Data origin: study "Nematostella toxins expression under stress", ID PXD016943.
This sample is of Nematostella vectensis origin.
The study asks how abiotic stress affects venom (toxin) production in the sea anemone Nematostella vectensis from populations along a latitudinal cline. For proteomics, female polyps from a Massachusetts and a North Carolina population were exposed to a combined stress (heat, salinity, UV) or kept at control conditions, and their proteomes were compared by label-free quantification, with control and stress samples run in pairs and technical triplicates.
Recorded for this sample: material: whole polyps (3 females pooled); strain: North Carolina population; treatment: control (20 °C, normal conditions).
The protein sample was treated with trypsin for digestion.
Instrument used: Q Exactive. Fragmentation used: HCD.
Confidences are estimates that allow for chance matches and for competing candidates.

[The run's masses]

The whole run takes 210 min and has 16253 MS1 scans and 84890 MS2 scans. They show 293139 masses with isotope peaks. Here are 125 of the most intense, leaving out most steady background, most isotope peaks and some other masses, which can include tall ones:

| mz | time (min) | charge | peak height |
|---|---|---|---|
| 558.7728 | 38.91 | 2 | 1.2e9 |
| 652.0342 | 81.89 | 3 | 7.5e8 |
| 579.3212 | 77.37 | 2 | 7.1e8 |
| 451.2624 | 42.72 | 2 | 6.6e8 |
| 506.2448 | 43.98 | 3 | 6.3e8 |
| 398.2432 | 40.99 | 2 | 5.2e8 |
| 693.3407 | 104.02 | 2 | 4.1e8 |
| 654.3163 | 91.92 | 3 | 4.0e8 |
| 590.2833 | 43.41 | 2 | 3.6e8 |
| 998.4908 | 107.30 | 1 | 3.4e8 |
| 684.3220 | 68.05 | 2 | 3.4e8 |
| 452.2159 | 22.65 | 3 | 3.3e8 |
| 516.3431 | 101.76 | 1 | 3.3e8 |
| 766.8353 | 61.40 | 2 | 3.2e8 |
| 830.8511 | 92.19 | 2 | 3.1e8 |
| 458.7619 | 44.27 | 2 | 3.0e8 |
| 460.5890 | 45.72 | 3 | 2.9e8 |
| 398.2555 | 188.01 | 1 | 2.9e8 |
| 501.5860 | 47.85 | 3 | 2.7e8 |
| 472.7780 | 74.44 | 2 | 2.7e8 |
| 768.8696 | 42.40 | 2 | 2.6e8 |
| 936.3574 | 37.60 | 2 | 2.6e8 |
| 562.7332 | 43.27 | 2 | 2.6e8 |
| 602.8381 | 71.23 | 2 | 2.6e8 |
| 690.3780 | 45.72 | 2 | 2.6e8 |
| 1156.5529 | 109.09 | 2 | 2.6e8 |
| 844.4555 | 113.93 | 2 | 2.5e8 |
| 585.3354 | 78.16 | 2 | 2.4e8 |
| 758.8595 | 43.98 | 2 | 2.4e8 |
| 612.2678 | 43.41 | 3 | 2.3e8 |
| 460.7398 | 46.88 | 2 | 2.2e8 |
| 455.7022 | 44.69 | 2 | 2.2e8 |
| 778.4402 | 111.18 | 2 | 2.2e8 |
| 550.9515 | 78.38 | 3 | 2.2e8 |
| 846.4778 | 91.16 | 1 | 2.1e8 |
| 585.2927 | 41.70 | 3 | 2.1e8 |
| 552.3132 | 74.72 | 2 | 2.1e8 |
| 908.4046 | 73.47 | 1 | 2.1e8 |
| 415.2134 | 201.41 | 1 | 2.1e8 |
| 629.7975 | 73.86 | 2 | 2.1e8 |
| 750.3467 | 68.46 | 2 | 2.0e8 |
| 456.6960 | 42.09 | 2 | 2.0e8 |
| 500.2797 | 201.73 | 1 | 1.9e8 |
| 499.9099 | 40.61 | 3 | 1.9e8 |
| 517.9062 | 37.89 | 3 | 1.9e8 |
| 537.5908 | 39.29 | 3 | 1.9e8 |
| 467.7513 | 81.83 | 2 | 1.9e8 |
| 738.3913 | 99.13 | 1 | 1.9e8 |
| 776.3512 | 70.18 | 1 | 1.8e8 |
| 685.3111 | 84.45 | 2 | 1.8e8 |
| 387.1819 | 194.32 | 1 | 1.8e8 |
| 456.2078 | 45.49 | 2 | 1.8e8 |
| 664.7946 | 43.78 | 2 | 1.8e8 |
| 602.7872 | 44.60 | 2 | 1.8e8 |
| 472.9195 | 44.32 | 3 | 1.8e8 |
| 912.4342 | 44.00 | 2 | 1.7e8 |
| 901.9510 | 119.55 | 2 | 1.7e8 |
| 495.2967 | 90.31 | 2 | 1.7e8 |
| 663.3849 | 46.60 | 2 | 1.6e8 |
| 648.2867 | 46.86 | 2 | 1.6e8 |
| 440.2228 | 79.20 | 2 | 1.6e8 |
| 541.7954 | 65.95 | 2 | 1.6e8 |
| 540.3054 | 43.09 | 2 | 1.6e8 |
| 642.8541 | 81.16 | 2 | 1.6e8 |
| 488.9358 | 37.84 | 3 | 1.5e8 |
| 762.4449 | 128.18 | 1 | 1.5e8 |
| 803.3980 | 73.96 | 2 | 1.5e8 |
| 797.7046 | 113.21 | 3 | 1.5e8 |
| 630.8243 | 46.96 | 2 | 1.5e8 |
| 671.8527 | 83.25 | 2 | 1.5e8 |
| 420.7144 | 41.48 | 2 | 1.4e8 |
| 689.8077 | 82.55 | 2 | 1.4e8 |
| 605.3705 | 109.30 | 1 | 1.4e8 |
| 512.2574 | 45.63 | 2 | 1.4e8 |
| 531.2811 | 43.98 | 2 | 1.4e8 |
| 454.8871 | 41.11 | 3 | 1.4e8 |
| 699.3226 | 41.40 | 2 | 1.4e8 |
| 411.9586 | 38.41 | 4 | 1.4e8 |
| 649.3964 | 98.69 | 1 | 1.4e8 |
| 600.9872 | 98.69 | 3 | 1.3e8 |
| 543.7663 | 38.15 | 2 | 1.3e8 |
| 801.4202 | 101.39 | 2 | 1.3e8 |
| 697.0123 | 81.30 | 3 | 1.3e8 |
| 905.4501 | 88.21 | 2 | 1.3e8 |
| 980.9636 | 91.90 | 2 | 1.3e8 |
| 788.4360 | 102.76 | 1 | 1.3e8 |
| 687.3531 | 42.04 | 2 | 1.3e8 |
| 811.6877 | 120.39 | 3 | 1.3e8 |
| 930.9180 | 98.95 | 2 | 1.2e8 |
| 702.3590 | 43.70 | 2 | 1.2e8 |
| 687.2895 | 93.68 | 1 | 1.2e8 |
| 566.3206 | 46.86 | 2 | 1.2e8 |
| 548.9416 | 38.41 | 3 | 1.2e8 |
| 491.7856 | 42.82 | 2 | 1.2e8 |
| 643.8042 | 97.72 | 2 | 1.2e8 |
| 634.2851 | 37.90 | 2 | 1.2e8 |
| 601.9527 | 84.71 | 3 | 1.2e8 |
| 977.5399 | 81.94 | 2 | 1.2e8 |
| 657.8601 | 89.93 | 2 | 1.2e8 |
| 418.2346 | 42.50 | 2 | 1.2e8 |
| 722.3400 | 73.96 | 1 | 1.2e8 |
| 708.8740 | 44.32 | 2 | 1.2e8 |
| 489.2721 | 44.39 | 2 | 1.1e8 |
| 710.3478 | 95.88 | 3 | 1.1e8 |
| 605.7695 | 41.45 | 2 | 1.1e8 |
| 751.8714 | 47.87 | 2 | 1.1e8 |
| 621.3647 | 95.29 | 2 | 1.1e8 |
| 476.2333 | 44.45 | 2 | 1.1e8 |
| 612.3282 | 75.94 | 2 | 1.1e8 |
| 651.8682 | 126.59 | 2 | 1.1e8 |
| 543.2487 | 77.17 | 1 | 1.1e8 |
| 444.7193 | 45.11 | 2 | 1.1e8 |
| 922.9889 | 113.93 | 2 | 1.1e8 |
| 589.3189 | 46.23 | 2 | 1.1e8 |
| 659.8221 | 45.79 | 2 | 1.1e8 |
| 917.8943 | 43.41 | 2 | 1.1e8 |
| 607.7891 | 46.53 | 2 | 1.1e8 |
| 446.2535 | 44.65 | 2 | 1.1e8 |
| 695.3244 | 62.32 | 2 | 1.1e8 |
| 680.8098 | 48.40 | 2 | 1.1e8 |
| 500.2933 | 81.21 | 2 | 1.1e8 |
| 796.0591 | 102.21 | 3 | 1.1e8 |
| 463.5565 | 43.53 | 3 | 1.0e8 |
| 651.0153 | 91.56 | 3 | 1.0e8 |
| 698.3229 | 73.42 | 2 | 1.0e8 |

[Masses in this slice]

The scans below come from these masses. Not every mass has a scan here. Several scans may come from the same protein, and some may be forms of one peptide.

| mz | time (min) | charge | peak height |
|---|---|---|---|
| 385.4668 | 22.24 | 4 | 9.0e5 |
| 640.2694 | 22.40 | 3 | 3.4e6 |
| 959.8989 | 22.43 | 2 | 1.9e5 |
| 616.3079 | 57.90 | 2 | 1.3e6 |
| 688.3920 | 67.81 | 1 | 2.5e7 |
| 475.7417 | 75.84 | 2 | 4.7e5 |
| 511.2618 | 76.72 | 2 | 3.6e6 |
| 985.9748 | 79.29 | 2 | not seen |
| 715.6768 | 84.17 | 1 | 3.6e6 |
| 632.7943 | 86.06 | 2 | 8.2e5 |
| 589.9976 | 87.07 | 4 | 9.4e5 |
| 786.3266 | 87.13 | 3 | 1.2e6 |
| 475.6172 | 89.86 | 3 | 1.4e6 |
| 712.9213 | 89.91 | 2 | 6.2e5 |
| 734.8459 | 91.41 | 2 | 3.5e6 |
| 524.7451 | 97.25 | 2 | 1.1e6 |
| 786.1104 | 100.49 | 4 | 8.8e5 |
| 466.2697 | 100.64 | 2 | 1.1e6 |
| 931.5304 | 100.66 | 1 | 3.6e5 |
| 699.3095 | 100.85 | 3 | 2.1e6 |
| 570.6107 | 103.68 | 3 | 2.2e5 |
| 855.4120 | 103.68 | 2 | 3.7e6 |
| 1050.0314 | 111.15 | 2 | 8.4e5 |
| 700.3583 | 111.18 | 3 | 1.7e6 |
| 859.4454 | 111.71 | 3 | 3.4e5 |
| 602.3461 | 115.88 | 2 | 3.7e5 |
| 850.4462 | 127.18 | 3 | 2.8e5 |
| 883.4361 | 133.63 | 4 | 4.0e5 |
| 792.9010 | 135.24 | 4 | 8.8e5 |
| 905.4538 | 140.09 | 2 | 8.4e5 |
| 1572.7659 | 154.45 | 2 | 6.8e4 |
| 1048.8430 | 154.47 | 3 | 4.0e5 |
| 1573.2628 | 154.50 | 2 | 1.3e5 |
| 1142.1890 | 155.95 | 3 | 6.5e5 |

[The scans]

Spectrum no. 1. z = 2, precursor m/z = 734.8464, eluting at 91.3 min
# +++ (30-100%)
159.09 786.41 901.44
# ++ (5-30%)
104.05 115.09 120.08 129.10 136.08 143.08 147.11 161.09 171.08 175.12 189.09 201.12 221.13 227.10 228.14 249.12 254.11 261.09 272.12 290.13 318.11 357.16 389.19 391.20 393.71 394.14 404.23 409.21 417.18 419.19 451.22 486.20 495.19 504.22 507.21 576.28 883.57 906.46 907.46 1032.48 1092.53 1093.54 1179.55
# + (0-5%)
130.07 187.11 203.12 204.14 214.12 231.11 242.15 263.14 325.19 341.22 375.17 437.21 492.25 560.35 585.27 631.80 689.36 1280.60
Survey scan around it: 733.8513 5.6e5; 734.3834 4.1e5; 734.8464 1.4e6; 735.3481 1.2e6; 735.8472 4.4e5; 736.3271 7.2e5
Peak annotations: 175.12 y_1 +R | 404.23 y_3 +TQ | 576.28 y_5 +GD | 689.36 y_6 +L | 786.41 y_7 +P | 393.71 y_7 2+ | 901.44 y_8 +D | 451.22 y_8 2+ | 1032.48 y_9 +M | 1179.55 y_10 +F | 1280.60 y_11 +T | 189.09 b_2 +TS | 290.13 b_3 +T | 437.21 b_4 +F | 631.80 y_11-H2O 2+ | 171.08 b_2-H2O | 272.12 b_3-H2O | 419.19 b_4-H2O | 161.09 a_2 | 409.21 a_4 | 221.13 int. TF-CO | 231.11 int. TF-H2O | 249.12 int. TF | 394.14 int. FMD | 495.19 int. TFMD | 104.05 M immonium | 120.08 F immonium
First choice: TSTFMDPLGDTQR
Conf.: 0.99
Source protein: Mannosylglycerate hydrolase MGH1-like glycoside hydrolase domain-containing protein (NEMVEDRAFT_v1g208515, A7S8Q7)

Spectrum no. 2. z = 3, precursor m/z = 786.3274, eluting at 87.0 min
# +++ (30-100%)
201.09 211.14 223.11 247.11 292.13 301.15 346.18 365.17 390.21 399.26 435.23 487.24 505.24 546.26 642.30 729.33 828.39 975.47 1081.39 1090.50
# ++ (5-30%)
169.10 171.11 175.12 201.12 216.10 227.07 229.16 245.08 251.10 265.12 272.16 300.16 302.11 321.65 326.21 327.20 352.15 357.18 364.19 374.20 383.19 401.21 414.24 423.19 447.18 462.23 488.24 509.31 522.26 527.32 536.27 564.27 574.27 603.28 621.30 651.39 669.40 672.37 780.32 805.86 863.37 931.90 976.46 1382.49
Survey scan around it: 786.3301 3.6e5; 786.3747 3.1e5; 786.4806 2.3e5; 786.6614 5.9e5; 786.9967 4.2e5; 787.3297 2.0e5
Peak annotations: 175.12 y_1 +R | 390.21 y_3 +QS | 505.24 y_4 +D | 642.30 y_5 +H | 321.65 y_5 2+ | 729.33 y_6 +S | 365.17 y_6 2+ | 828.39 y_7 +V | 975.47 y_8 +F | 488.24 y_8 2+ | 1090.50 y_9 +D | 805.86 y_13 2+ | 863.37 y_14 2+ +D | 931.90 y_15 2+ +H | 245.08 b_2 +ED | 1081.39 b_9 | 1382.49 b_11 +WD | 227.07 b_2-H2O | 780.32 precursor-H2O 3+
First choice: EDYSHDGNYWDFVSHDQSR
Conf.: 0.99
Source protein: Mannosylglycerate hydrolase MGH1-like glycoside hydrolase domain-containing protein (NEMVEDRAFT_v1g208515, A7S8Q7)

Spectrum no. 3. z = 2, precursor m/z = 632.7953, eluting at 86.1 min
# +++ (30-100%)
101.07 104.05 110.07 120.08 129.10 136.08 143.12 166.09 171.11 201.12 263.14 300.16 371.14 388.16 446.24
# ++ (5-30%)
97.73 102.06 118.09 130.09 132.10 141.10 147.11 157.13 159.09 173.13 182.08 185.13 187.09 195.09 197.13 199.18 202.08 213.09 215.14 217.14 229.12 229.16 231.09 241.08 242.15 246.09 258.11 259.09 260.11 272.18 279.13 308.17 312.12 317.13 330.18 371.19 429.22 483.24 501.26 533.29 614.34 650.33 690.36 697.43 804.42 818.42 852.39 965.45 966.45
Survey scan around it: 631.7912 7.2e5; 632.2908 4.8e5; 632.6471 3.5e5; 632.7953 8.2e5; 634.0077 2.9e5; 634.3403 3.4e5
Peak annotations: 147.11 y_1 +K | 446.24 y_4 +PMA | 690.36 y_6 +ML | 804.42 y_7 +N | 259.09 b_2 +EE | 129.10 y_1-H2O | 130.09 y_1-NH3 | 201.12 y_2-NH3 | 429.22 y_4-NH3 | 241.08 b_2-H2O | 312.12 b_3-H2O | 102.06 a_1 | 231.09 a_2 | 317.13 int. AMN | 104.05 M immonium
First choice: EEAMNMLPMAK
Conf.: 0.99
Source protein: Mannosylglycerate hydrolase MGH1-like glycoside hydrolase domain-containing protein (NEMVEDRAFT_v1g208515, A7S8Q7)

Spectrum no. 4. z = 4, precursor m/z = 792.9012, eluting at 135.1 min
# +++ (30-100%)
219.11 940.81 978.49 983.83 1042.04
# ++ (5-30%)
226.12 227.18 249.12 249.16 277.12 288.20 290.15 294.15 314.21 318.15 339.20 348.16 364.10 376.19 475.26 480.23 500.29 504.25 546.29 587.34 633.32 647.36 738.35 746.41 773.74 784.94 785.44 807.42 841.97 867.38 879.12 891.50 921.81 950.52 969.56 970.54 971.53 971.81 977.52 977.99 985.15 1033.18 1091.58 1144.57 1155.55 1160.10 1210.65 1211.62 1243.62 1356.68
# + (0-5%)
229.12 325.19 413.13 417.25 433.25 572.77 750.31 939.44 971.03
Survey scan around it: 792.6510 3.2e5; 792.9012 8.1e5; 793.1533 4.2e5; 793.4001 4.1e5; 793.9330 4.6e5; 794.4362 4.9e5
Peak annotations: 288.20 y_2 +LR | 417.25 y_3 +E | 546.29 y_4 +E | 633.32 y_5 +S | 746.41 y_6 +I | 784.94 y_13 2+ | 841.97 y_14 2+ +N | 891.50 y_15 2+ +V | 977.52 y_17 2+ +GD | 1042.04 y_18 2+ +E | 1091.58 y_19 2+ +V | 1160.10 y_20 2+ +H | 773.74 y_20 3+ | 807.42 y_21 3+ +T | 921.81 y_24 3+ +EDV | 940.81 y_25 3+ +G | 983.83 y_26 3+ +E | 219.11 b_2 +AF | 348.16 b_3 +E | 227.18 int. II | 229.12 int. VE | 249.12 int. FE-CO | 277.12 int. FE | 314.21 int. IIS | 785.44 y_13 2+ isotope
First choice: AFEGEDVTHVEGDVNPVRDLEIISEELR at M+1
Conf.: 0.99
Source protein: Obg-like ATPase 1 (NEMVEDRAFT_v1g164749, A7S018)

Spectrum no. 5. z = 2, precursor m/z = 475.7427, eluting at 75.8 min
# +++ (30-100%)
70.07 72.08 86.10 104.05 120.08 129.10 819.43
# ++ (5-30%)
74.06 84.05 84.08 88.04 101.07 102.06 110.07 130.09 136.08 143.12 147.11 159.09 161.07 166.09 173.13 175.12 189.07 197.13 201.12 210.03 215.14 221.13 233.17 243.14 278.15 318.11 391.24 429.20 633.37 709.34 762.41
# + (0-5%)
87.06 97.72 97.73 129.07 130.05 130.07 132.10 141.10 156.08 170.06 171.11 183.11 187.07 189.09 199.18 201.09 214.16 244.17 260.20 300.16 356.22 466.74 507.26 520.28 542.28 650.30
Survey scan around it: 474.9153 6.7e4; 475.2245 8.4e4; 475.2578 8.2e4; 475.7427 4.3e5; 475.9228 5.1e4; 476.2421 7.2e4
Peak annotations: 147.11 y_1 +K | 278.15 y_2 +M | 391.24 y_3 +I | 520.28 y_4 +E | 633.37 y_5 +L | 762.41 y_6 +E | 819.43 y_7 +G | 189.07 b_2 +MG | 318.11 b_3 +E | 129.10 y_1-H2O | 130.09 y_1-NH3 | 161.07 a_2 | 187.07 int. GE | 215.14 int. EL-CO | 243.14 int. EL | 300.16 int. GEL | 356.22 int. LEI | 429.20 int. GELE | 84.05 E-H2O immonium | 84.08 K-NH3 immonium | 86.10 L/I immonium | 102.06 E immonium | 104.05 M immonium
First choice: MGELEIMK
Conf.: 0.99
Source protein: Obg-like ATPase 1 (NEMVEDRAFT_v1g164749, A7S018)

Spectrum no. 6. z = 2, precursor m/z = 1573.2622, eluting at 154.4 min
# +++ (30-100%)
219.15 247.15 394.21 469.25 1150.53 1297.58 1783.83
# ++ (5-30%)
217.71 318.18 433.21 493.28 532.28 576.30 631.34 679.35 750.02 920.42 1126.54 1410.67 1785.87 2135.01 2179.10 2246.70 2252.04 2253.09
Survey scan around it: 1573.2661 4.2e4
Peak annotations: 576.30 y_4 | 920.42 y_7 +NET | 1150.53 y_9 +TE | 1297.58 y_10 +F | 1410.67 y_11 +L | 1783.83 y_14 +PEF | 2252.04 y_19 | 1126.54 y_19 2+ | 247.15 b_2 +FV | 394.21 b_3 +F | 493.28 b_4 +V | 679.35 b_6 +AD | 219.15 a_2 | 318.18 int. FVA | 433.21 int. FVAD
First choice: FVFVADVDPSGNLPEFLFTENETNTWR at M+1
Conf.: 0.90
Source protein: Mannosylglycerate hydrolase MGH1-like glycoside hydrolase domain-containing protein (NEMVEDRAFT_v1g208515, A7S8Q7)

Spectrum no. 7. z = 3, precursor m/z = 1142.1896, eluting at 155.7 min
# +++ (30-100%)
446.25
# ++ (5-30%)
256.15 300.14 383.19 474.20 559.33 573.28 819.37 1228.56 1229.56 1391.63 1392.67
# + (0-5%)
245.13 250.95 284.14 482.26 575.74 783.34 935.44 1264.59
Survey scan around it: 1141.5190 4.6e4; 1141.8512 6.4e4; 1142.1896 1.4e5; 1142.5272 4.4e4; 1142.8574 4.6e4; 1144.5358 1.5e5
Peak annotations: 446.25 y_4 | 559.33 y_5 +L | 935.44 y_8 +MNM | 1264.59 y_11 +EEA | 474.20 b_4 | 573.28 b_5 +V | 1228.56 b_10 | 1391.63 b_11 +Y | 245.13 int. ML | 256.15 int. PW-CO | 284.14 int. PW | 300.14 int. PMA | 819.37 int. PDKWEY | 1229.56 b_10 isotope
First choice: DVVC(cam)VPDKWEYPWFSSYEEAMNMLPMAK at M+2
Conf.: 0.90
Source protein: Mannosylglycerate hydrolase MGH1-like glycoside hydrolase domain-containing protein (NEMVEDRAFT_v1g208515, A7S8Q7)

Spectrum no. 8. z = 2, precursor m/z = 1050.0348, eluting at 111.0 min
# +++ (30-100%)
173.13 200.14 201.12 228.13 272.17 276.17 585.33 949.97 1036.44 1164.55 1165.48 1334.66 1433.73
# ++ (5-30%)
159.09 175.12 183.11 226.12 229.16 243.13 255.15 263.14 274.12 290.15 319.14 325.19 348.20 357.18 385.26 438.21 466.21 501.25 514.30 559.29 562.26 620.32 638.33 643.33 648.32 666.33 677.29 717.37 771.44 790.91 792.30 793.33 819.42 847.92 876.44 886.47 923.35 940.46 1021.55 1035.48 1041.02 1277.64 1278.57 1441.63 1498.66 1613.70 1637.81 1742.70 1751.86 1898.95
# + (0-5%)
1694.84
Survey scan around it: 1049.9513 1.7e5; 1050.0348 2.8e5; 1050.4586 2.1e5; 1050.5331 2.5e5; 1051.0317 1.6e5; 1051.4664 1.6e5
Peak annotations: 175.12 y_1 +R | 272.17 y_2 +P | 385.26 y_3 +I | 514.30 y_4 +E | 643.33 y_5 +E | 771.44 y_6 +K | 886.47 y_7 +D | 1164.55 y_9 +DY | 1277.64 y_10 +L | 1334.66 y_11 +G | 1433.73 y_12 +V | 717.37 y_12 2+ | 790.91 y_13 2+ +F | 1637.81 y_14 +G | 819.42 y_14 2+ | 1694.84 y_15 +G | 847.92 y_15 2+ | 1751.86 y_16 +G | 876.44 y_16 2+ | 1898.95 y_17 +F | 949.97 y_17 2+ | 201.12 b_2 +SI | 348.20 b_3 +F | 666.33 b_7 | 255.15 y_2-NH3 | 183.11 b_2-H2O | 501.25 b_6-H2O | 648.32 b_7-H2O | 173.13 a_2 | 638.33 a_7 | 1041.02 precursor-H2O 2+ | 243.13 int. EI | 319.14 int. FGGG
First choice: SIFGGGFVGLDYDKEEIPR
Conf.: 0.99
Source protein: Mannosylglycerate hydrolase MGH1-like glycoside hydrolase domain-containing protein (NEMVEDRAFT_v1g208515, A7S8Q7)

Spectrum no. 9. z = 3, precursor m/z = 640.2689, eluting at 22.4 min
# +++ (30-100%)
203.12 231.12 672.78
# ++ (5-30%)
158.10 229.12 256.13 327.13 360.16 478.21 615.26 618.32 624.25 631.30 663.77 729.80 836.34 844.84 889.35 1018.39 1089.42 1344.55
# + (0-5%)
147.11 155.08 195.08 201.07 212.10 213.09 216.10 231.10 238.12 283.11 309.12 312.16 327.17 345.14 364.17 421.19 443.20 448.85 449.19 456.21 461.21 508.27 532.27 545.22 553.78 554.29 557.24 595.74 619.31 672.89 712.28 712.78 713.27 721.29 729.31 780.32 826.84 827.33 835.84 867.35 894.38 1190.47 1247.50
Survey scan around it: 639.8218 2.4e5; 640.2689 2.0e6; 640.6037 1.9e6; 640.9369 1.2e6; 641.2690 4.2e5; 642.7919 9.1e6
Peak annotations: 147.11 y_1 +K | 364.17 y_3 +C(cam)G | 421.19 y_4 +G | 478.21 y_5 +G | 615.26 y_6 +H | 889.35 y_8 +C(cam)N | 1018.39 y_9 +E | 1089.42 y_10 +A | 545.22 y_10 2+ | 595.74 y_11 2+ +T | 1247.50 y_12 +G | 624.25 y_12 2+ | 1344.55 y_13 +P | 672.78 y_13 2+ | 729.80 y_14 2+ +N | 780.32 y_15 2+ +T | 844.84 y_16 2+ +E | 894.38 y_17 2+ +V | 231.12 b_2 +MV | 360.16 b_3 +E | 461.21 b_4 +T | 1190.47 b_11 | 721.29 b_13 2+ +NH | 231.10 y_5-NH3 2+ | 663.77 y_13-H2O 2+ | 835.84 y_16-H2O 2+ | 836.34 y_16-NH3 2+ | 443.20 b_4-H2O | 557.24 b_5-H2O | 712.78 b_13-NH3 2+ | 203.12 a_2 | 155.08 int. PG | 212.10 int. NP | 216.10 int. TN | 229.12 int. VE | 238.12 int. PGT-H2O | 256.13 int. PGT | 327.13 int. ETN-H2O | 327.17 int. PGTA | 345.14 int. ETN | 456.21 int. PGTAE
First choice: MVETNPGTAEC(cam)NHGGC(cam)GK
Conf.: 0.99
Source protein: Mannosylglycerate hydrolase MGH1-like glycoside hydrolase domain-containing protein (NEMVEDRAFT_v1g208515, A7S8Q7)

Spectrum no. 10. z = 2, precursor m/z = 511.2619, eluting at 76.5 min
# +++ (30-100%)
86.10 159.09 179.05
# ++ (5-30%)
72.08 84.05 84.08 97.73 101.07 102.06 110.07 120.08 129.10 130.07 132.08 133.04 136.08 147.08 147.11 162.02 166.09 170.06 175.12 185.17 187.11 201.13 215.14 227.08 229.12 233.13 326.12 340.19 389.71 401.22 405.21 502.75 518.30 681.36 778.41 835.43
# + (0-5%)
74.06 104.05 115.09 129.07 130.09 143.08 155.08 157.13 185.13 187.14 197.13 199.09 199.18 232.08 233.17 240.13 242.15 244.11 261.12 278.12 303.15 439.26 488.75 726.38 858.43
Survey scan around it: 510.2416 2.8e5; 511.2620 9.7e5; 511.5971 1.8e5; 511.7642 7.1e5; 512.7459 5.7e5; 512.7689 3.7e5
Peak annotations: 175.12 y_1 +R | 405.21 y_3 +TE | 518.30 y_4 +L | 681.36 y_5 +Y | 778.41 y_6 +P | 389.71 y_6 2+ | 835.43 y_7 +G | 244.11 b_2 +WG | 502.75 precursor-NH3 2+ | 155.08 int. GP | 187.14 int. LT-CO | 197.13 int. LT-H2O | 215.14 int. LT | 233.13 int. PY-CO | 261.12 int. PY | 74.06 T immonium | 84.05 E-H2O immonium | 86.10 L/I immonium | 102.06 E immonium | 136.08 Y immonium | 159.09 W immonium
First choice: WGPYLTER
Conf.: 0.99
Source protein: Mannosylglycerate hydrolase MGH1-like glycoside hydrolase domain-containing protein (NEMVEDRAFT_v1g208515, A7S8Q7)

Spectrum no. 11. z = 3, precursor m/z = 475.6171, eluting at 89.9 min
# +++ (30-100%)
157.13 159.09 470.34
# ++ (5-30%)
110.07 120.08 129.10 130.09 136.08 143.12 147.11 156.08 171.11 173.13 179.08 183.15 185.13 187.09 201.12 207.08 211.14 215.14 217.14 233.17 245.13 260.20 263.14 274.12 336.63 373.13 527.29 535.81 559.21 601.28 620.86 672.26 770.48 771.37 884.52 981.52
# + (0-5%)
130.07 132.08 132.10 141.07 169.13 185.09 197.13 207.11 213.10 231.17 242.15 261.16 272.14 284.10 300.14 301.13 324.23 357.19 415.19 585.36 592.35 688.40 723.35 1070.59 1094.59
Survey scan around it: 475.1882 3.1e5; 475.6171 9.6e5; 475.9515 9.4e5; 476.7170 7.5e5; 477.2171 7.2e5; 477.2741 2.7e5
Peak annotations: 147.11 y_1 +K | 260.20 y_2 +I | 470.34 y_4 +PI | 585.36 y_5 +D | 770.48 y_7 +GK | 884.52 y_8 +N | 535.81 y_9 2+ +W | 592.35 y_10 2+ +L | 620.86 y_11 2+ +G | 185.13 b_2 +AL | 242.15 b_3 +G | 129.10 y_1-H2O | 130.09 y_1-NH3 | 527.29 y_9-NH3 2+ | 157.13 a_2 | 143.12 int. LG-CO | 171.11 int. LG | 183.15 int. PI-CO | 211.14 int. PI | 301.13 int. WN | 324.23 int. PII | 357.19 int. GLW | 415.19 int. NGKD | 159.09 W immonium
First choice: ALGLWNGKDPIIK
Conf.: 0.99
Source protein: Mannosylglycerate hydrolase MGH1-like glycoside hydrolase domain-containing protein (NEMVEDRAFT_v1g208515, A7S8Q7)

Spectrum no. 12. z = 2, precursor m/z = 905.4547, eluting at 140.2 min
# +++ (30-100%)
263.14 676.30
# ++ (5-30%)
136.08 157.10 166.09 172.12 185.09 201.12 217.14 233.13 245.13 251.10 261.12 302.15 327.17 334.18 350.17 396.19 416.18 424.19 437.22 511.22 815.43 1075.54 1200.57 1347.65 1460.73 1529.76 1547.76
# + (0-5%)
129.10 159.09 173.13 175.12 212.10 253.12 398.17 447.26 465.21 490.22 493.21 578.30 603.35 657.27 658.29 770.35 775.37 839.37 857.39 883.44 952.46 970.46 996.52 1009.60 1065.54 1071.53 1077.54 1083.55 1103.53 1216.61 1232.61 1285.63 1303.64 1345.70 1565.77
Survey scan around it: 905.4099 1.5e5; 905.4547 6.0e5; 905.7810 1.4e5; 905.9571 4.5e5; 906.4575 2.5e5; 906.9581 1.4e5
Peak annotations: 166.09 y_1 +F | 263.14 y_2 +P | 350.17 y_3 +S | 1232.61 y_10 | 1345.70 y_11 +L | 1565.77 y_13 +GY | 245.13 b_2 +ML | 302.15 b_3 +G | 465.21 b_4 +Y | 578.30 b_5 +L | 1071.53 b_9 | 1200.57 b_10 +E | 1347.65 b_11 +F | 1460.73 b_12 +L | 1547.76 b_13 +S | 1529.76 b_13-H2O | 217.14 a_2 | 437.22 a_4 | 157.10 int. SP-CO | 173.13 int. LS-CO | 185.09 int. SP | 201.12 int. LS | 334.18 int. LGY | 447.26 int. LGYL | 136.08 Y immonium
First choice: MLGYLLNEHEFLSPF
Conf.: 0.99
Source protein: Mannosylglycerate hydrolase MGH1-like glycoside hydrolase domain-containing protein (NEMVEDRAFT_v1g208515, A7S8Q7)

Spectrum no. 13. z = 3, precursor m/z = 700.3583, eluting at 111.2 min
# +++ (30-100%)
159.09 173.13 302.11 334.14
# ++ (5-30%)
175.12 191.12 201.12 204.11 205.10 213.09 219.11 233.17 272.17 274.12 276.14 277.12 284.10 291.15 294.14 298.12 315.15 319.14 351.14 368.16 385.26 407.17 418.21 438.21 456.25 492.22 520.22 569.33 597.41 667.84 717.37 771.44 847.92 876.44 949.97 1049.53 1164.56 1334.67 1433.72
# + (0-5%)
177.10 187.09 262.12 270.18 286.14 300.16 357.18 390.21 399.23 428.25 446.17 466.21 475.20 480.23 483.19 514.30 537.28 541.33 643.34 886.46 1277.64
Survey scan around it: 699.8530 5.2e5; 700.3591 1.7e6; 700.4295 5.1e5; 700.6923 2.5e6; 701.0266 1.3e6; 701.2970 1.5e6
The same neutral mass as scan 8, at another charge and at about the same time. Recurring here: that scan's y_9, y_10, y_11, y_12, y_12 2+, y_15 2+, y_16 2+ and y_17 2+.
Peak annotations: 175.12 y_1 +R | 272.17 y_2 +P | 385.26 y_3 +I | 514.30 y_4 +E | 643.34 y_5 +E | 771.44 y_6 +K | 886.46 y_7 +D | 1049.53 y_8 +Y | 1164.56 y_9 +D | 1277.64 y_10 +L | 1334.67 y_11 +G | 667.84 y_11 2+ | 1433.72 y_12 +V | 717.37 y_12 2+ | 847.92 y_15 2+ +GGF | 876.44 y_16 2+ +G | 949.97 y_17 2+ +F | 201.12 b_2 +SI | 173.13 a_2 | 262.12 int. FGG | 270.18 int. VGL | 286.14 int. GLD | 319.14 int. FGGG
First choice: SIFGGGFVGLDYDKEEIPR
Conf.: 0.99
Source protein: Mannosylglycerate hydrolase MGH1-like glycoside hydrolase domain-containing protein (NEMVEDRAFT_v1g208515, A7S8Q7)

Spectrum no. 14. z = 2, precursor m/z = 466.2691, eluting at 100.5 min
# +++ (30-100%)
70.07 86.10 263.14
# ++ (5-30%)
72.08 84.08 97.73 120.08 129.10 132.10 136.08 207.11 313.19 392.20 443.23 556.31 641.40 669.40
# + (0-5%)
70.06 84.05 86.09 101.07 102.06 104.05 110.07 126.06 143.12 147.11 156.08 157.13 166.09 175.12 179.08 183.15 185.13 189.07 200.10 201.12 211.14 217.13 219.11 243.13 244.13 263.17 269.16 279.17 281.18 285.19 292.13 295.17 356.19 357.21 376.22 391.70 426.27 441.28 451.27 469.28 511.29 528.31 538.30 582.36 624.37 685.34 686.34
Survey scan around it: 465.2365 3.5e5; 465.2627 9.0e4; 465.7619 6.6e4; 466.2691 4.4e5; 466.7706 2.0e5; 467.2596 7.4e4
Peak annotations: 166.09 y_1 +F | 263.14 y_2 +P | 376.22 y_3 +I | 244.13 b_2 +DK | 443.23 b_5 +GAA | 556.31 b_6 +I | 669.40 b_7 +I | 538.30 b_6-H2O | 528.31 a_6 | 641.40 a_7 | 157.13 int. AI-CO | 183.15 int. IP-CO | 185.13 int. AI | 200.10 int. GAA | 211.14 int. IP | 313.19 int. GAAI | 70.07 P immonium | 84.08 K-NH3 immonium | 86.10 L/I immonium | 120.08 F immonium
First choice: DKGAAIIPF
Conf.: 0.95
Source protein: Obg-like ATPase 1 (NEMVEDRAFT_v1g164749, A7S018)

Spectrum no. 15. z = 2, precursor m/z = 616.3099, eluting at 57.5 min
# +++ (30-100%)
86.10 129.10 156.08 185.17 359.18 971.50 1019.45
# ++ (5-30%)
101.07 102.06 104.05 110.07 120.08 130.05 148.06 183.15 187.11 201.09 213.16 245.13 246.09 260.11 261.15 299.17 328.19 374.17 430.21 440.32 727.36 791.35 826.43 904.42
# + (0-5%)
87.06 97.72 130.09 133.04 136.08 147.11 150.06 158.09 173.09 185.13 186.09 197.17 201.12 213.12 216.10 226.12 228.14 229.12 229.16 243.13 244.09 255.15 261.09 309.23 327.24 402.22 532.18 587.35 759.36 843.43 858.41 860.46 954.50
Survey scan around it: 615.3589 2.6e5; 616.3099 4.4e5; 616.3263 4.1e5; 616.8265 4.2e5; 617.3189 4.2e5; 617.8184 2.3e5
Peak annotations: 147.11 y_1 +K | 791.35 y_7 | 904.42 y_8 +L | 1019.45 y_9 +D | 213.16 b_2 +LV | 328.19 b_3 +D | 129.10 y_1-H2O | 130.09 y_1-NH3 | 185.17 a_2 | 86.10 L/I immonium | 102.06 E immonium
First choice: LVDLGEEEAEK
Conf.: 0.90
Source protein: Obg-like ATPase 1 (NEMVEDRAFT_v1g164749, A7S018)

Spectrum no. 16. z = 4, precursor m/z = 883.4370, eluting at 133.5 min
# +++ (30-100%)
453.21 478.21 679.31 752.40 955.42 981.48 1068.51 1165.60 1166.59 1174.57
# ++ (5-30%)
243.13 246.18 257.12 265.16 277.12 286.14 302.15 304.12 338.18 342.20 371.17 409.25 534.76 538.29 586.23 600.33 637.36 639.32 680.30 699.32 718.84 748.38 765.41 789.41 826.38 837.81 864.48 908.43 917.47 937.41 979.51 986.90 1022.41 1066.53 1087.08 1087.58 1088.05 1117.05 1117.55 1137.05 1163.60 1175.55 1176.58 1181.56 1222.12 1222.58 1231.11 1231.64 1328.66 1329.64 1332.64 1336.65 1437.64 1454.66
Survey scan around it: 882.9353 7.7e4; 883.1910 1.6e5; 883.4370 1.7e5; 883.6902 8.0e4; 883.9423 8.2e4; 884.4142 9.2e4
Peak annotations: 246.18 y_2 +VK | 409.25 y_3 +Y | 538.29 y_4 +E | 637.36 y_5 +V | 765.41 y_6 +Q | 864.48 y_7 +V | 979.51 y_8 +D | 1165.60 y_9 +W | 1328.66 y_10 +Y | 981.48 y_15 2+ | 1066.53 y_17 2+ +GI | 1117.05 y_18 2+ +T | 1174.57 y_19 2+ +D | 1231.11 y_20 2+ +L | 338.18 b_3 +THV | 453.21 b_4 +D | 679.31 b_6 +PE | 826.38 b_7 +F | 955.42 b_8 +E | 478.21 b_8 2+ | 1068.51 b_9 +L | 534.76 b_9 2+ | 748.38 y_6-NH3 | 1222.12 y_20-H2O 2+ | 1222.58 y_20-NH3 2+ | 937.41 b_8-H2O | 718.84 b_13-H2O 2+ | 243.13 int. EL | 277.12 int. EF | 342.20 int. LLD | 1117.55 y_18 2+ isotope
First choice: THVDPEFELLDTGIFEDNKYWDVQVEYVK at M+2
Conf.: 0.99
Source protein: Mannosylglycerate hydrolase MGH1-like glycoside hydrolase domain-containing protein (NEMVEDRAFT_v1g208515, A7S8Q7)

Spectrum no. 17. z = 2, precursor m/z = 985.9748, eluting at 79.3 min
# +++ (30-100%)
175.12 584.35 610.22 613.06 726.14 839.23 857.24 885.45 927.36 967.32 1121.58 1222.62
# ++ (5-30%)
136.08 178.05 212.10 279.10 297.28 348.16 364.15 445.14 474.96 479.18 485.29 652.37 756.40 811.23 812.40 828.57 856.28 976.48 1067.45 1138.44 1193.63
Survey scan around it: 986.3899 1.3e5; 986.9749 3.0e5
Peak annotations: 175.12 y_1 +R | 485.29 y_4 +NPV | 584.35 y_5 +V | 756.40 y_7 +GD | 885.45 y_8 +E | 1121.58 y_10 +HV | 1222.62 y_11 +T | 348.16 b_3 +AFE
First choice: AFEGEDVTHVEGDVNPVR at M+1
Conf.: 0.90
Source protein: Obg-like ATPase 1 (NEMVEDRAFT_v1g164749, A7S018)

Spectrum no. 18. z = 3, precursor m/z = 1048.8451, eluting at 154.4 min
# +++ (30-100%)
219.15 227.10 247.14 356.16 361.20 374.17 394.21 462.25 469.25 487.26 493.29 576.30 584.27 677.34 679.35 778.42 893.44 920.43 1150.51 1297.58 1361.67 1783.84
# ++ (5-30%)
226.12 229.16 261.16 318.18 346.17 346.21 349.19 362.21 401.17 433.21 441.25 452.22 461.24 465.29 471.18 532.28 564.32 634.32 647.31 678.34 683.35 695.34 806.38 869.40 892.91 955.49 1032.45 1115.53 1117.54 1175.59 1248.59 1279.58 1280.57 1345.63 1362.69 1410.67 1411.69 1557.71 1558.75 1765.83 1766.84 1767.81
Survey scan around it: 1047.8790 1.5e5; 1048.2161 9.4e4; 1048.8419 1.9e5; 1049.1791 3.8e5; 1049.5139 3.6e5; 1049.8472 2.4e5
Peak annotations: 361.20 y_2 +WR | 462.25 y_3 +T | 576.30 y_4 +N | 677.34 y_5 +T | 806.38 y_6 +E | 920.43 y_7 +N | 1150.51 y_9 +TE | 1297.58 y_10 +F | 1410.67 y_11 +L | 1783.84 y_14 +PEF | 247.14 b_2 +FV | 394.21 b_3 +F | 493.29 b_4 +V | 564.32 b_5 +A | 679.35 b_6 +D | 778.42 b_7 +V | 893.44 b_8 +D | 1248.59 b_12 | 1361.67 b_13 +L | 1032.45 y_8-NH3 | 1279.58 y_10-H2O | 1280.57 y_10-NH3 | 1765.83 y_14-H2O | 1117.54 y_19-H2O 2+ | 219.15 a_2 | 465.29 a_4 | 227.10 int. PE | 261.16 int. FL | 318.18 int. FVA | 346.21 int. VFV | 356.16 int. PSGN | 362.21 int. LFT | 374.17 int. PEF | 401.17 int. ADVD | 433.21 int. FVAD | 469.25 int. PSGNL | 487.26 int. LPEF | 634.32 int. PEFLF | 1766.84 y_14-H2O isotope
First choice: FVFVADVDPSGNLPEFLFTENETNTWR
Conf.: 0.99
Source protein: Mannosylglycerate hydrolase MGH1-like glycoside hydrolase domain-containing protein (NEMVEDRAFT_v1g208515, A7S8Q7)

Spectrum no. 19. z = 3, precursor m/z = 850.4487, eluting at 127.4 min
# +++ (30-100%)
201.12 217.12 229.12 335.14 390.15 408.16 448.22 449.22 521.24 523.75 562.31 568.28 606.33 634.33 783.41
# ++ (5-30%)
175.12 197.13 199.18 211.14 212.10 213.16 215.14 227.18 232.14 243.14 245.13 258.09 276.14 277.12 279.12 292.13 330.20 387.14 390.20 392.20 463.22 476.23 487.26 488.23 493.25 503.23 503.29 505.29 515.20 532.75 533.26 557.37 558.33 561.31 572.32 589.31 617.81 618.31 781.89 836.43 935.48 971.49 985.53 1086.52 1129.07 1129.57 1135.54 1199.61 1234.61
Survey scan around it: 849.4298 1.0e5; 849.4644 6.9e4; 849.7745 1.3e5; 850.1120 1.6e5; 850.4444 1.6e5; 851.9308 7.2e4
Peak annotations: none made
First choice: none found

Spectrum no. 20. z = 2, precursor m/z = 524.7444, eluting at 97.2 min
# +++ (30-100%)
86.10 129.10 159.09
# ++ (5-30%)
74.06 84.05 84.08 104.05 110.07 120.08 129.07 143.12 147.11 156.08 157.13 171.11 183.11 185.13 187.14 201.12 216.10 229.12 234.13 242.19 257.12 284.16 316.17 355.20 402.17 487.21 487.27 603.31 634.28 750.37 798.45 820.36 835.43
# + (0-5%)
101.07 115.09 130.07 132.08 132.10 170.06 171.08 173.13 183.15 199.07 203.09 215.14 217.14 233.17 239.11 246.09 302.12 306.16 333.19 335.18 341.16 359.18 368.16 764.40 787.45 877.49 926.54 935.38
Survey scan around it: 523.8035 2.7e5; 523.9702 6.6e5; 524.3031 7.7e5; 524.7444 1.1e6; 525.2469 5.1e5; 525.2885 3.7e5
Peak annotations: 156.08 y_1 +H | 257.12 y_2 +T | 487.21 y_4 +TE | 634.28 y_5 +F | 820.36 y_6 +W | 935.38 y_7 +D | 229.12 b_2 +LD | 239.11 y_2-H2O | 368.16 y_3-H2O | 201.12 a_2 | 302.12 int. DW | 74.06 T immonium | 84.05 E-H2O immonium | 86.10 L/I immonium | 110.07 H immonium | 120.08 F immonium | 159.09 W immonium
First choice: LDWFTETH
Conf.: 0.99
Source protein: Mannosylglycerate hydrolase MGH1-like glycoside hydrolase domain-containing protein (NEMVEDRAFT_v1g208515, A7S8Q7)

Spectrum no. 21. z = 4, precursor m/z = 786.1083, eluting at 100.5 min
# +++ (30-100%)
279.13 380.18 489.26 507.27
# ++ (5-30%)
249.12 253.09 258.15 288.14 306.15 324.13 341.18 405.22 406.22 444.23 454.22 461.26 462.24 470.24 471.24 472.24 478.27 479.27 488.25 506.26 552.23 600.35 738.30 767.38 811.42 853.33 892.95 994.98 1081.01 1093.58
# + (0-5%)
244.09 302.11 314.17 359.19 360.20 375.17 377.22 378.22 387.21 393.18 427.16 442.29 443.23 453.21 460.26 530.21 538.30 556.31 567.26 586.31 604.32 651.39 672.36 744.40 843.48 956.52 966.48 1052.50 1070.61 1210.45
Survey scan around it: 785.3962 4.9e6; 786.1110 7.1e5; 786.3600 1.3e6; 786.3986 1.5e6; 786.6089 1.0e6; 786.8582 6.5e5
Peak annotations: 442.29 y_4 | 600.35 y_6 +GT | 956.52 y_9 +ENL | 1093.58 y_10 +H | 672.36 y_12 2+ +HI | 811.42 y_14 2+ +YD | 892.95 y_15 2+ +Y | 966.48 y_16 2+ +F | 994.98 y_17 2+ +G | 1052.50 y_18 2+ +D | 1081.01 y_19 2+ +G | 253.09 b_2 +DH | 324.13 b_3 +A | 552.23 b_5 +PM | 738.30 b_6 +W | 853.33 b_7 +D | 427.16 b_7 2+ | 1210.45 b_11 | 530.21 int. PMWD
First choice: DHAPMWDQGDGFYYDHIHENLGTGPLR
Conf.: 0.99
Source protein: Mannosylglycerate hydrolase MGH1-like glycoside hydrolase domain-containing protein (NEMVEDRAFT_v1g208515, A7S8Q7)

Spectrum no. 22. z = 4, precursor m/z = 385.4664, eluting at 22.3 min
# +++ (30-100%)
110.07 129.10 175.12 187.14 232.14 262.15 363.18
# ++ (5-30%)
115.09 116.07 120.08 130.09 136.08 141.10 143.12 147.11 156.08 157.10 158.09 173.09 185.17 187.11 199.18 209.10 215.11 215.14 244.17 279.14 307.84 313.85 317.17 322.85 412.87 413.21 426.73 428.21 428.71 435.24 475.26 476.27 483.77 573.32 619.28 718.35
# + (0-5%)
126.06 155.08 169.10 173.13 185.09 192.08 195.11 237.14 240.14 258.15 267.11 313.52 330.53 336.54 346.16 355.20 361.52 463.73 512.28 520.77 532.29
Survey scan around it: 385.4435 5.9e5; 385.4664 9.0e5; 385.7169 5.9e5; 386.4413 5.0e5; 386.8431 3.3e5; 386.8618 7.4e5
Peak annotations: 175.12 y_1 +R | 232.14 y_2 +G | 363.18 y_3 +M | 476.27 y_4 +L | 573.32 y_5 +P | 129.10 b_2 2+ +KK | 258.15 b_4 2+ +EE | 435.24 b_7 2+ +EKP | 483.77 b_8 2+ +P | 322.85 b_8 3+ | 532.29 b_9 2+ +P | 355.20 b_9 3+ | 158.09 y_1-NH3 | 215.11 y_2-NH3 | 346.16 y_3-NH3 | 426.73 b_7-NH3 2+ | 475.26 b_8-NH3 2+ | 195.11 int. PP
First choice: KKEEEKPPPLMGR
Conf.: 0.99
Source protein: Obg-like ATPase 1 (NEMVEDRAFT_v1g164749, A7S018)

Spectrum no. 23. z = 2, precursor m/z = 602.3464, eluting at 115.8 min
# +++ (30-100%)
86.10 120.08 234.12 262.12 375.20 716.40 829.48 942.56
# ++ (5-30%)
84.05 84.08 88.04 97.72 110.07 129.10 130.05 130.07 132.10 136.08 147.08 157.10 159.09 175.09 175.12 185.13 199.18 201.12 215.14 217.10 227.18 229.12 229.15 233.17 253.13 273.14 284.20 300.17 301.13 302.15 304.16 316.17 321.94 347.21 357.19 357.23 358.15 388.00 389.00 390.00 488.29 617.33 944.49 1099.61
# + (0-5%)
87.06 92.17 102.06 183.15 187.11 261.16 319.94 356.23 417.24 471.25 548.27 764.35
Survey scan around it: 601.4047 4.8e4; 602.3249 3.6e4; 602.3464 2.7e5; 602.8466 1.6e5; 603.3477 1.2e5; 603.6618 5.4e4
Peak annotations: 175.12 y_1 +R | 304.16 y_2 +E | 417.24 y_3 +L | 617.33 y_5 +EA | 829.48 y_7 +IV | 942.56 y_8 +L | 262.12 b_2 +NF | 375.20 b_3 +L | 488.29 b_4 +I | 716.40 b_6 +VE | 357.19 b_3-H2O | 87.06 a_1 | 234.12 a_2 | 347.21 a_3 | 185.13 int. AL | 199.18 int. LI-CO | 201.12 int. VE-CO | 227.18 int. LI | 229.12 int. VE | 233.17 int. FL-CO | 261.16 int. FL | 84.05 E-H2O immonium | 86.10 L/I immonium | 102.06 E immonium | 120.08 F immonium
First choice: NFLIVEALER
Conf.: 0.99
Source protein: Mannosylglycerate hydrolase MGH1-like glycoside hydrolase domain-containing protein (NEMVEDRAFT_v1g208515, A7S8Q7)

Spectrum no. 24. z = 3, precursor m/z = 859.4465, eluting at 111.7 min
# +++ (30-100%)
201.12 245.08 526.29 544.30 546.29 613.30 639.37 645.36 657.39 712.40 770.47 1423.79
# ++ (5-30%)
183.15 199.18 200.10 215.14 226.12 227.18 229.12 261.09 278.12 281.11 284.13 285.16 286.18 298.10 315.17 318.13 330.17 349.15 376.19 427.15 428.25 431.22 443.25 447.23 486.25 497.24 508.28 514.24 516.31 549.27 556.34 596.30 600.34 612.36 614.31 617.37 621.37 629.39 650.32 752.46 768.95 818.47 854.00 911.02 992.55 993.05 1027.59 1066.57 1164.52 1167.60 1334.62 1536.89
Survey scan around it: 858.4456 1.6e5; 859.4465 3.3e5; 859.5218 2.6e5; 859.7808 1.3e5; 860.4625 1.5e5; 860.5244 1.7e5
Peak annotations: 1027.59 y_9 | 1423.79 y_13 | 712.40 y_13 2+ | 1536.89 y_14 +I | 768.95 y_14 2+ | 818.47 y_15 2+ +V | 854.00 y_16 2+ +A | 911.02 y_17 2+ +N | 992.55 y_18 2+ +Y | 298.10 b_3-H2O | 427.15 b_4-H2O | 993.05 y_18 2+ isotope
First choice: EADEFYNAVIPDALPKQESLVAR at M+1
Conf.: 0.90
Source protein: Mannosylglycerate hydrolase MGH1-like glycoside hydrolase domain-containing protein (NEMVEDRAFT_v1g208515, A7S8Q7)

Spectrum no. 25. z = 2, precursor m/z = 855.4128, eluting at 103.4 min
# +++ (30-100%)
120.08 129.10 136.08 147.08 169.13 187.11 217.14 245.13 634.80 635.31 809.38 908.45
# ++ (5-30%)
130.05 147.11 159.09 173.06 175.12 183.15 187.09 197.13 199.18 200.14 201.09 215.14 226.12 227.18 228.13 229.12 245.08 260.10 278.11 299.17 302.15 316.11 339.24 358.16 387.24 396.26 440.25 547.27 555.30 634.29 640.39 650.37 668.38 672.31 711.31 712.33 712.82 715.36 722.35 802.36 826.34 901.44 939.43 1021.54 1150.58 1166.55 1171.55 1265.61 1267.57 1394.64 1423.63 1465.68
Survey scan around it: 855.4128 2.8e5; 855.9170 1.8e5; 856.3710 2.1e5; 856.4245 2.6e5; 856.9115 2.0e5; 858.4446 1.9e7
Peak annotations: 175.12 y_1 +R | 635.31 y_5 | 722.35 y_6 +S | 809.38 y_7 +S | 908.45 y_8 +V | 1021.54 y_9 +L | 1150.58 y_10 +E | 1265.61 y_11 +D | 1394.64 y_12 +E | 1465.68 y_13 +A | 245.13 b_2 +LM | 802.36 b_7 | 901.44 b_8 +V | 217.14 a_2 | 316.11 int. AED | 358.16 int. DEL | 120.08 F immonium
First choice: LMAEDELVSSPFSER
Conf.: 0.99
Source protein: Mannosylglycerate hydrolase MGH1-like glycoside hydrolase domain-containing protein (NEMVEDRAFT_v1g208515, A7S8Q7)

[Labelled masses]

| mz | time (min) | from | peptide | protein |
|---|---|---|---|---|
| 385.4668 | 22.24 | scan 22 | KKEEEKPPPLMGR | Obg-like ATPase 1 (A7S018) |
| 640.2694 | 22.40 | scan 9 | MVETNPGTAEC(cam)NHGGC(cam)GK | Mannosylglycerate hydrolase MGH1-like glycoside hydrolase domain-containing protein (A7S8Q7) |
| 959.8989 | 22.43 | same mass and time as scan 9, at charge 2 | MVETNPGTAEC(cam)NHGGC(cam)GK | Mannosylglycerate hydrolase MGH1-like glycoside hydrolase domain-containing protein (A7S8Q7) |
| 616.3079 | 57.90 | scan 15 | LVDLGEEEAEK | Obg-like ATPase 1 (A7S018) |
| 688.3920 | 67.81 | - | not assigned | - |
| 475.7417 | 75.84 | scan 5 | MGELEIMK | Obg-like ATPase 1 (A7S018) |
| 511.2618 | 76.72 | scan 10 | WGPYLTER | Mannosylglycerate hydrolase MGH1-like glycoside hydrolase domain-containing protein (A7S8Q7) |
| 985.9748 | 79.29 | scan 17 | AFEGEDVTHVEGDVNPVR at M+1 | Obg-like ATPase 1 (A7S018) |
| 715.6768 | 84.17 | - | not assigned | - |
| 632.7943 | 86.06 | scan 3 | EEAMNMLPMAK | Mannosylglycerate hydrolase MGH1-like glycoside hydrolase domain-containing protein (A7S8Q7) |
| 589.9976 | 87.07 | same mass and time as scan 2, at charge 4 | EDYSHDGNYWDFVSHDQSR | Mannosylglycerate hydrolase MGH1-like glycoside hydrolase domain-containing protein (A7S8Q7) |
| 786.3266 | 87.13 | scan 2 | EDYSHDGNYWDFVSHDQSR | Mannosylglycerate hydrolase MGH1-like glycoside hydrolase domain-containing protein (A7S8Q7) |
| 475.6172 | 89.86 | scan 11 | ALGLWNGKDPIIK | Mannosylglycerate hydrolase MGH1-like glycoside hydrolase domain-containing protein (A7S8Q7) |
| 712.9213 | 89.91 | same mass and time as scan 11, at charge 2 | ALGLWNGKDPIIK | Mannosylglycerate hydrolase MGH1-like glycoside hydrolase domain-containing protein (A7S8Q7) |
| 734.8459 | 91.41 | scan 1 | TSTFMDPLGDTQR | Mannosylglycerate hydrolase MGH1-like glycoside hydrolase domain-containing protein (A7S8Q7) |
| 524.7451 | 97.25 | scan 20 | LDWFTETH | Mannosylglycerate hydrolase MGH1-like glycoside hydrolase domain-containing protein (A7S8Q7) |
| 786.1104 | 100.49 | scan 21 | DHAPMWDQGDGFYYDHIHENLGTGPLR | Mannosylglycerate hydrolase MGH1-like glycoside hydrolase domain-containing protein (A7S8Q7) |
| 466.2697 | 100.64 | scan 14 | DKGAAIIPF | Obg-like ATPase 1 (A7S018) |
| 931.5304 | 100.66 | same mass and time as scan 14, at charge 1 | DKGAAIIPF | Obg-like ATPase 1 (A7S018) |
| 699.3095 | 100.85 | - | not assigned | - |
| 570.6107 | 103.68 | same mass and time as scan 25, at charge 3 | LMAEDELVSSPFSER | Mannosylglycerate hydrolase MGH1-like glycoside hydrolase domain-containing protein (A7S8Q7) |
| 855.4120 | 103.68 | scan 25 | LMAEDELVSSPFSER | Mannosylglycerate hydrolase MGH1-like glycoside hydrolase domain-containing protein (A7S8Q7) |
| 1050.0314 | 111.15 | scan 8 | SIFGGGFVGLDYDKEEIPR | Mannosylglycerate hydrolase MGH1-like glycoside hydrolase domain-containing protein (A7S8Q7) |
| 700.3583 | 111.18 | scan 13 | SIFGGGFVGLDYDKEEIPR | Mannosylglycerate hydrolase MGH1-like glycoside hydrolase domain-containing protein (A7S8Q7) |
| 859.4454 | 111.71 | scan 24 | EADEFYNAVIPDALPKQESLVAR at M+1 | Mannosylglycerate hydrolase MGH1-like glycoside hydrolase domain-containing protein (A7S8Q7) |
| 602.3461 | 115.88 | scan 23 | NFLIVEALER | Mannosylglycerate hydrolase MGH1-like glycoside hydrolase domain-containing protein (A7S8Q7) |
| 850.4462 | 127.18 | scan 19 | not assigned | - |
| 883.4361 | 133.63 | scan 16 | THVDPEFELLDTGIFEDNKYWDVQVEYVK at M+2 | Mannosylglycerate hydrolase MGH1-like glycoside hydrolase domain-containing protein (A7S8Q7) |
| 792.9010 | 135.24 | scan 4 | AFEGEDVTHVEGDVNPVRDLEIISEELR at M+1 | Obg-like ATPase 1 (A7S018) |
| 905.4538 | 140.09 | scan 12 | MLGYLLNEHEFLSPF | Mannosylglycerate hydrolase MGH1-like glycoside hydrolase domain-containing protein (A7S8Q7) |
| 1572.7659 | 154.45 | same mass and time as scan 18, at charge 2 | FVFVADVDPSGNLPEFLFTENETNTWR | Mannosylglycerate hydrolase MGH1-like glycoside hydrolase domain-containing protein (A7S8Q7) |
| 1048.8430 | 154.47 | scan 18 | FVFVADVDPSGNLPEFLFTENETNTWR | Mannosylglycerate hydrolase MGH1-like glycoside hydrolase domain-containing protein (A7S8Q7) |
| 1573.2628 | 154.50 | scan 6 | FVFVADVDPSGNLPEFLFTENETNTWR at M+1 | Mannosylglycerate hydrolase MGH1-like glycoside hydrolase domain-containing protein (A7S8Q7) |
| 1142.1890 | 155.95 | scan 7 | DVVC(cam)VPDKWEYPWFSSYEEAMNMLPMAK at M+2 | Mannosylglycerate hydrolase MGH1-like glycoside hydrolase domain-containing protein (A7S8Q7) |

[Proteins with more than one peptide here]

- Scans 1, 2, 3, 6, 7, 8, 9, 10, 11, 12, 13, 16, 18, 20, 21, 23, 24 and 25: 16 peptides of Mannosylglycerate hydrolase MGH1-like glycoside hydrolase domain-containing protein (NEMVEDRAFT_v1g208515, A7S8Q7). These scans cover residues 39-46, 53-71, 95-107, 164-192, 241-285, 342-356, 368-390, 441-468, 554-572, 648-674, 705-712, 718-730, 745-759 and 807-816 of its 918 residues.
- Scans 4, 5, 14, 15, 17 and 22: 6 peptides of Obg-like ATPase 1 (NEMVEDRAFT_v1g164749, A7S018). These scans cover residues 5-17, 119-146, 173-180, 247-255 and 263-273 of its 392 residues.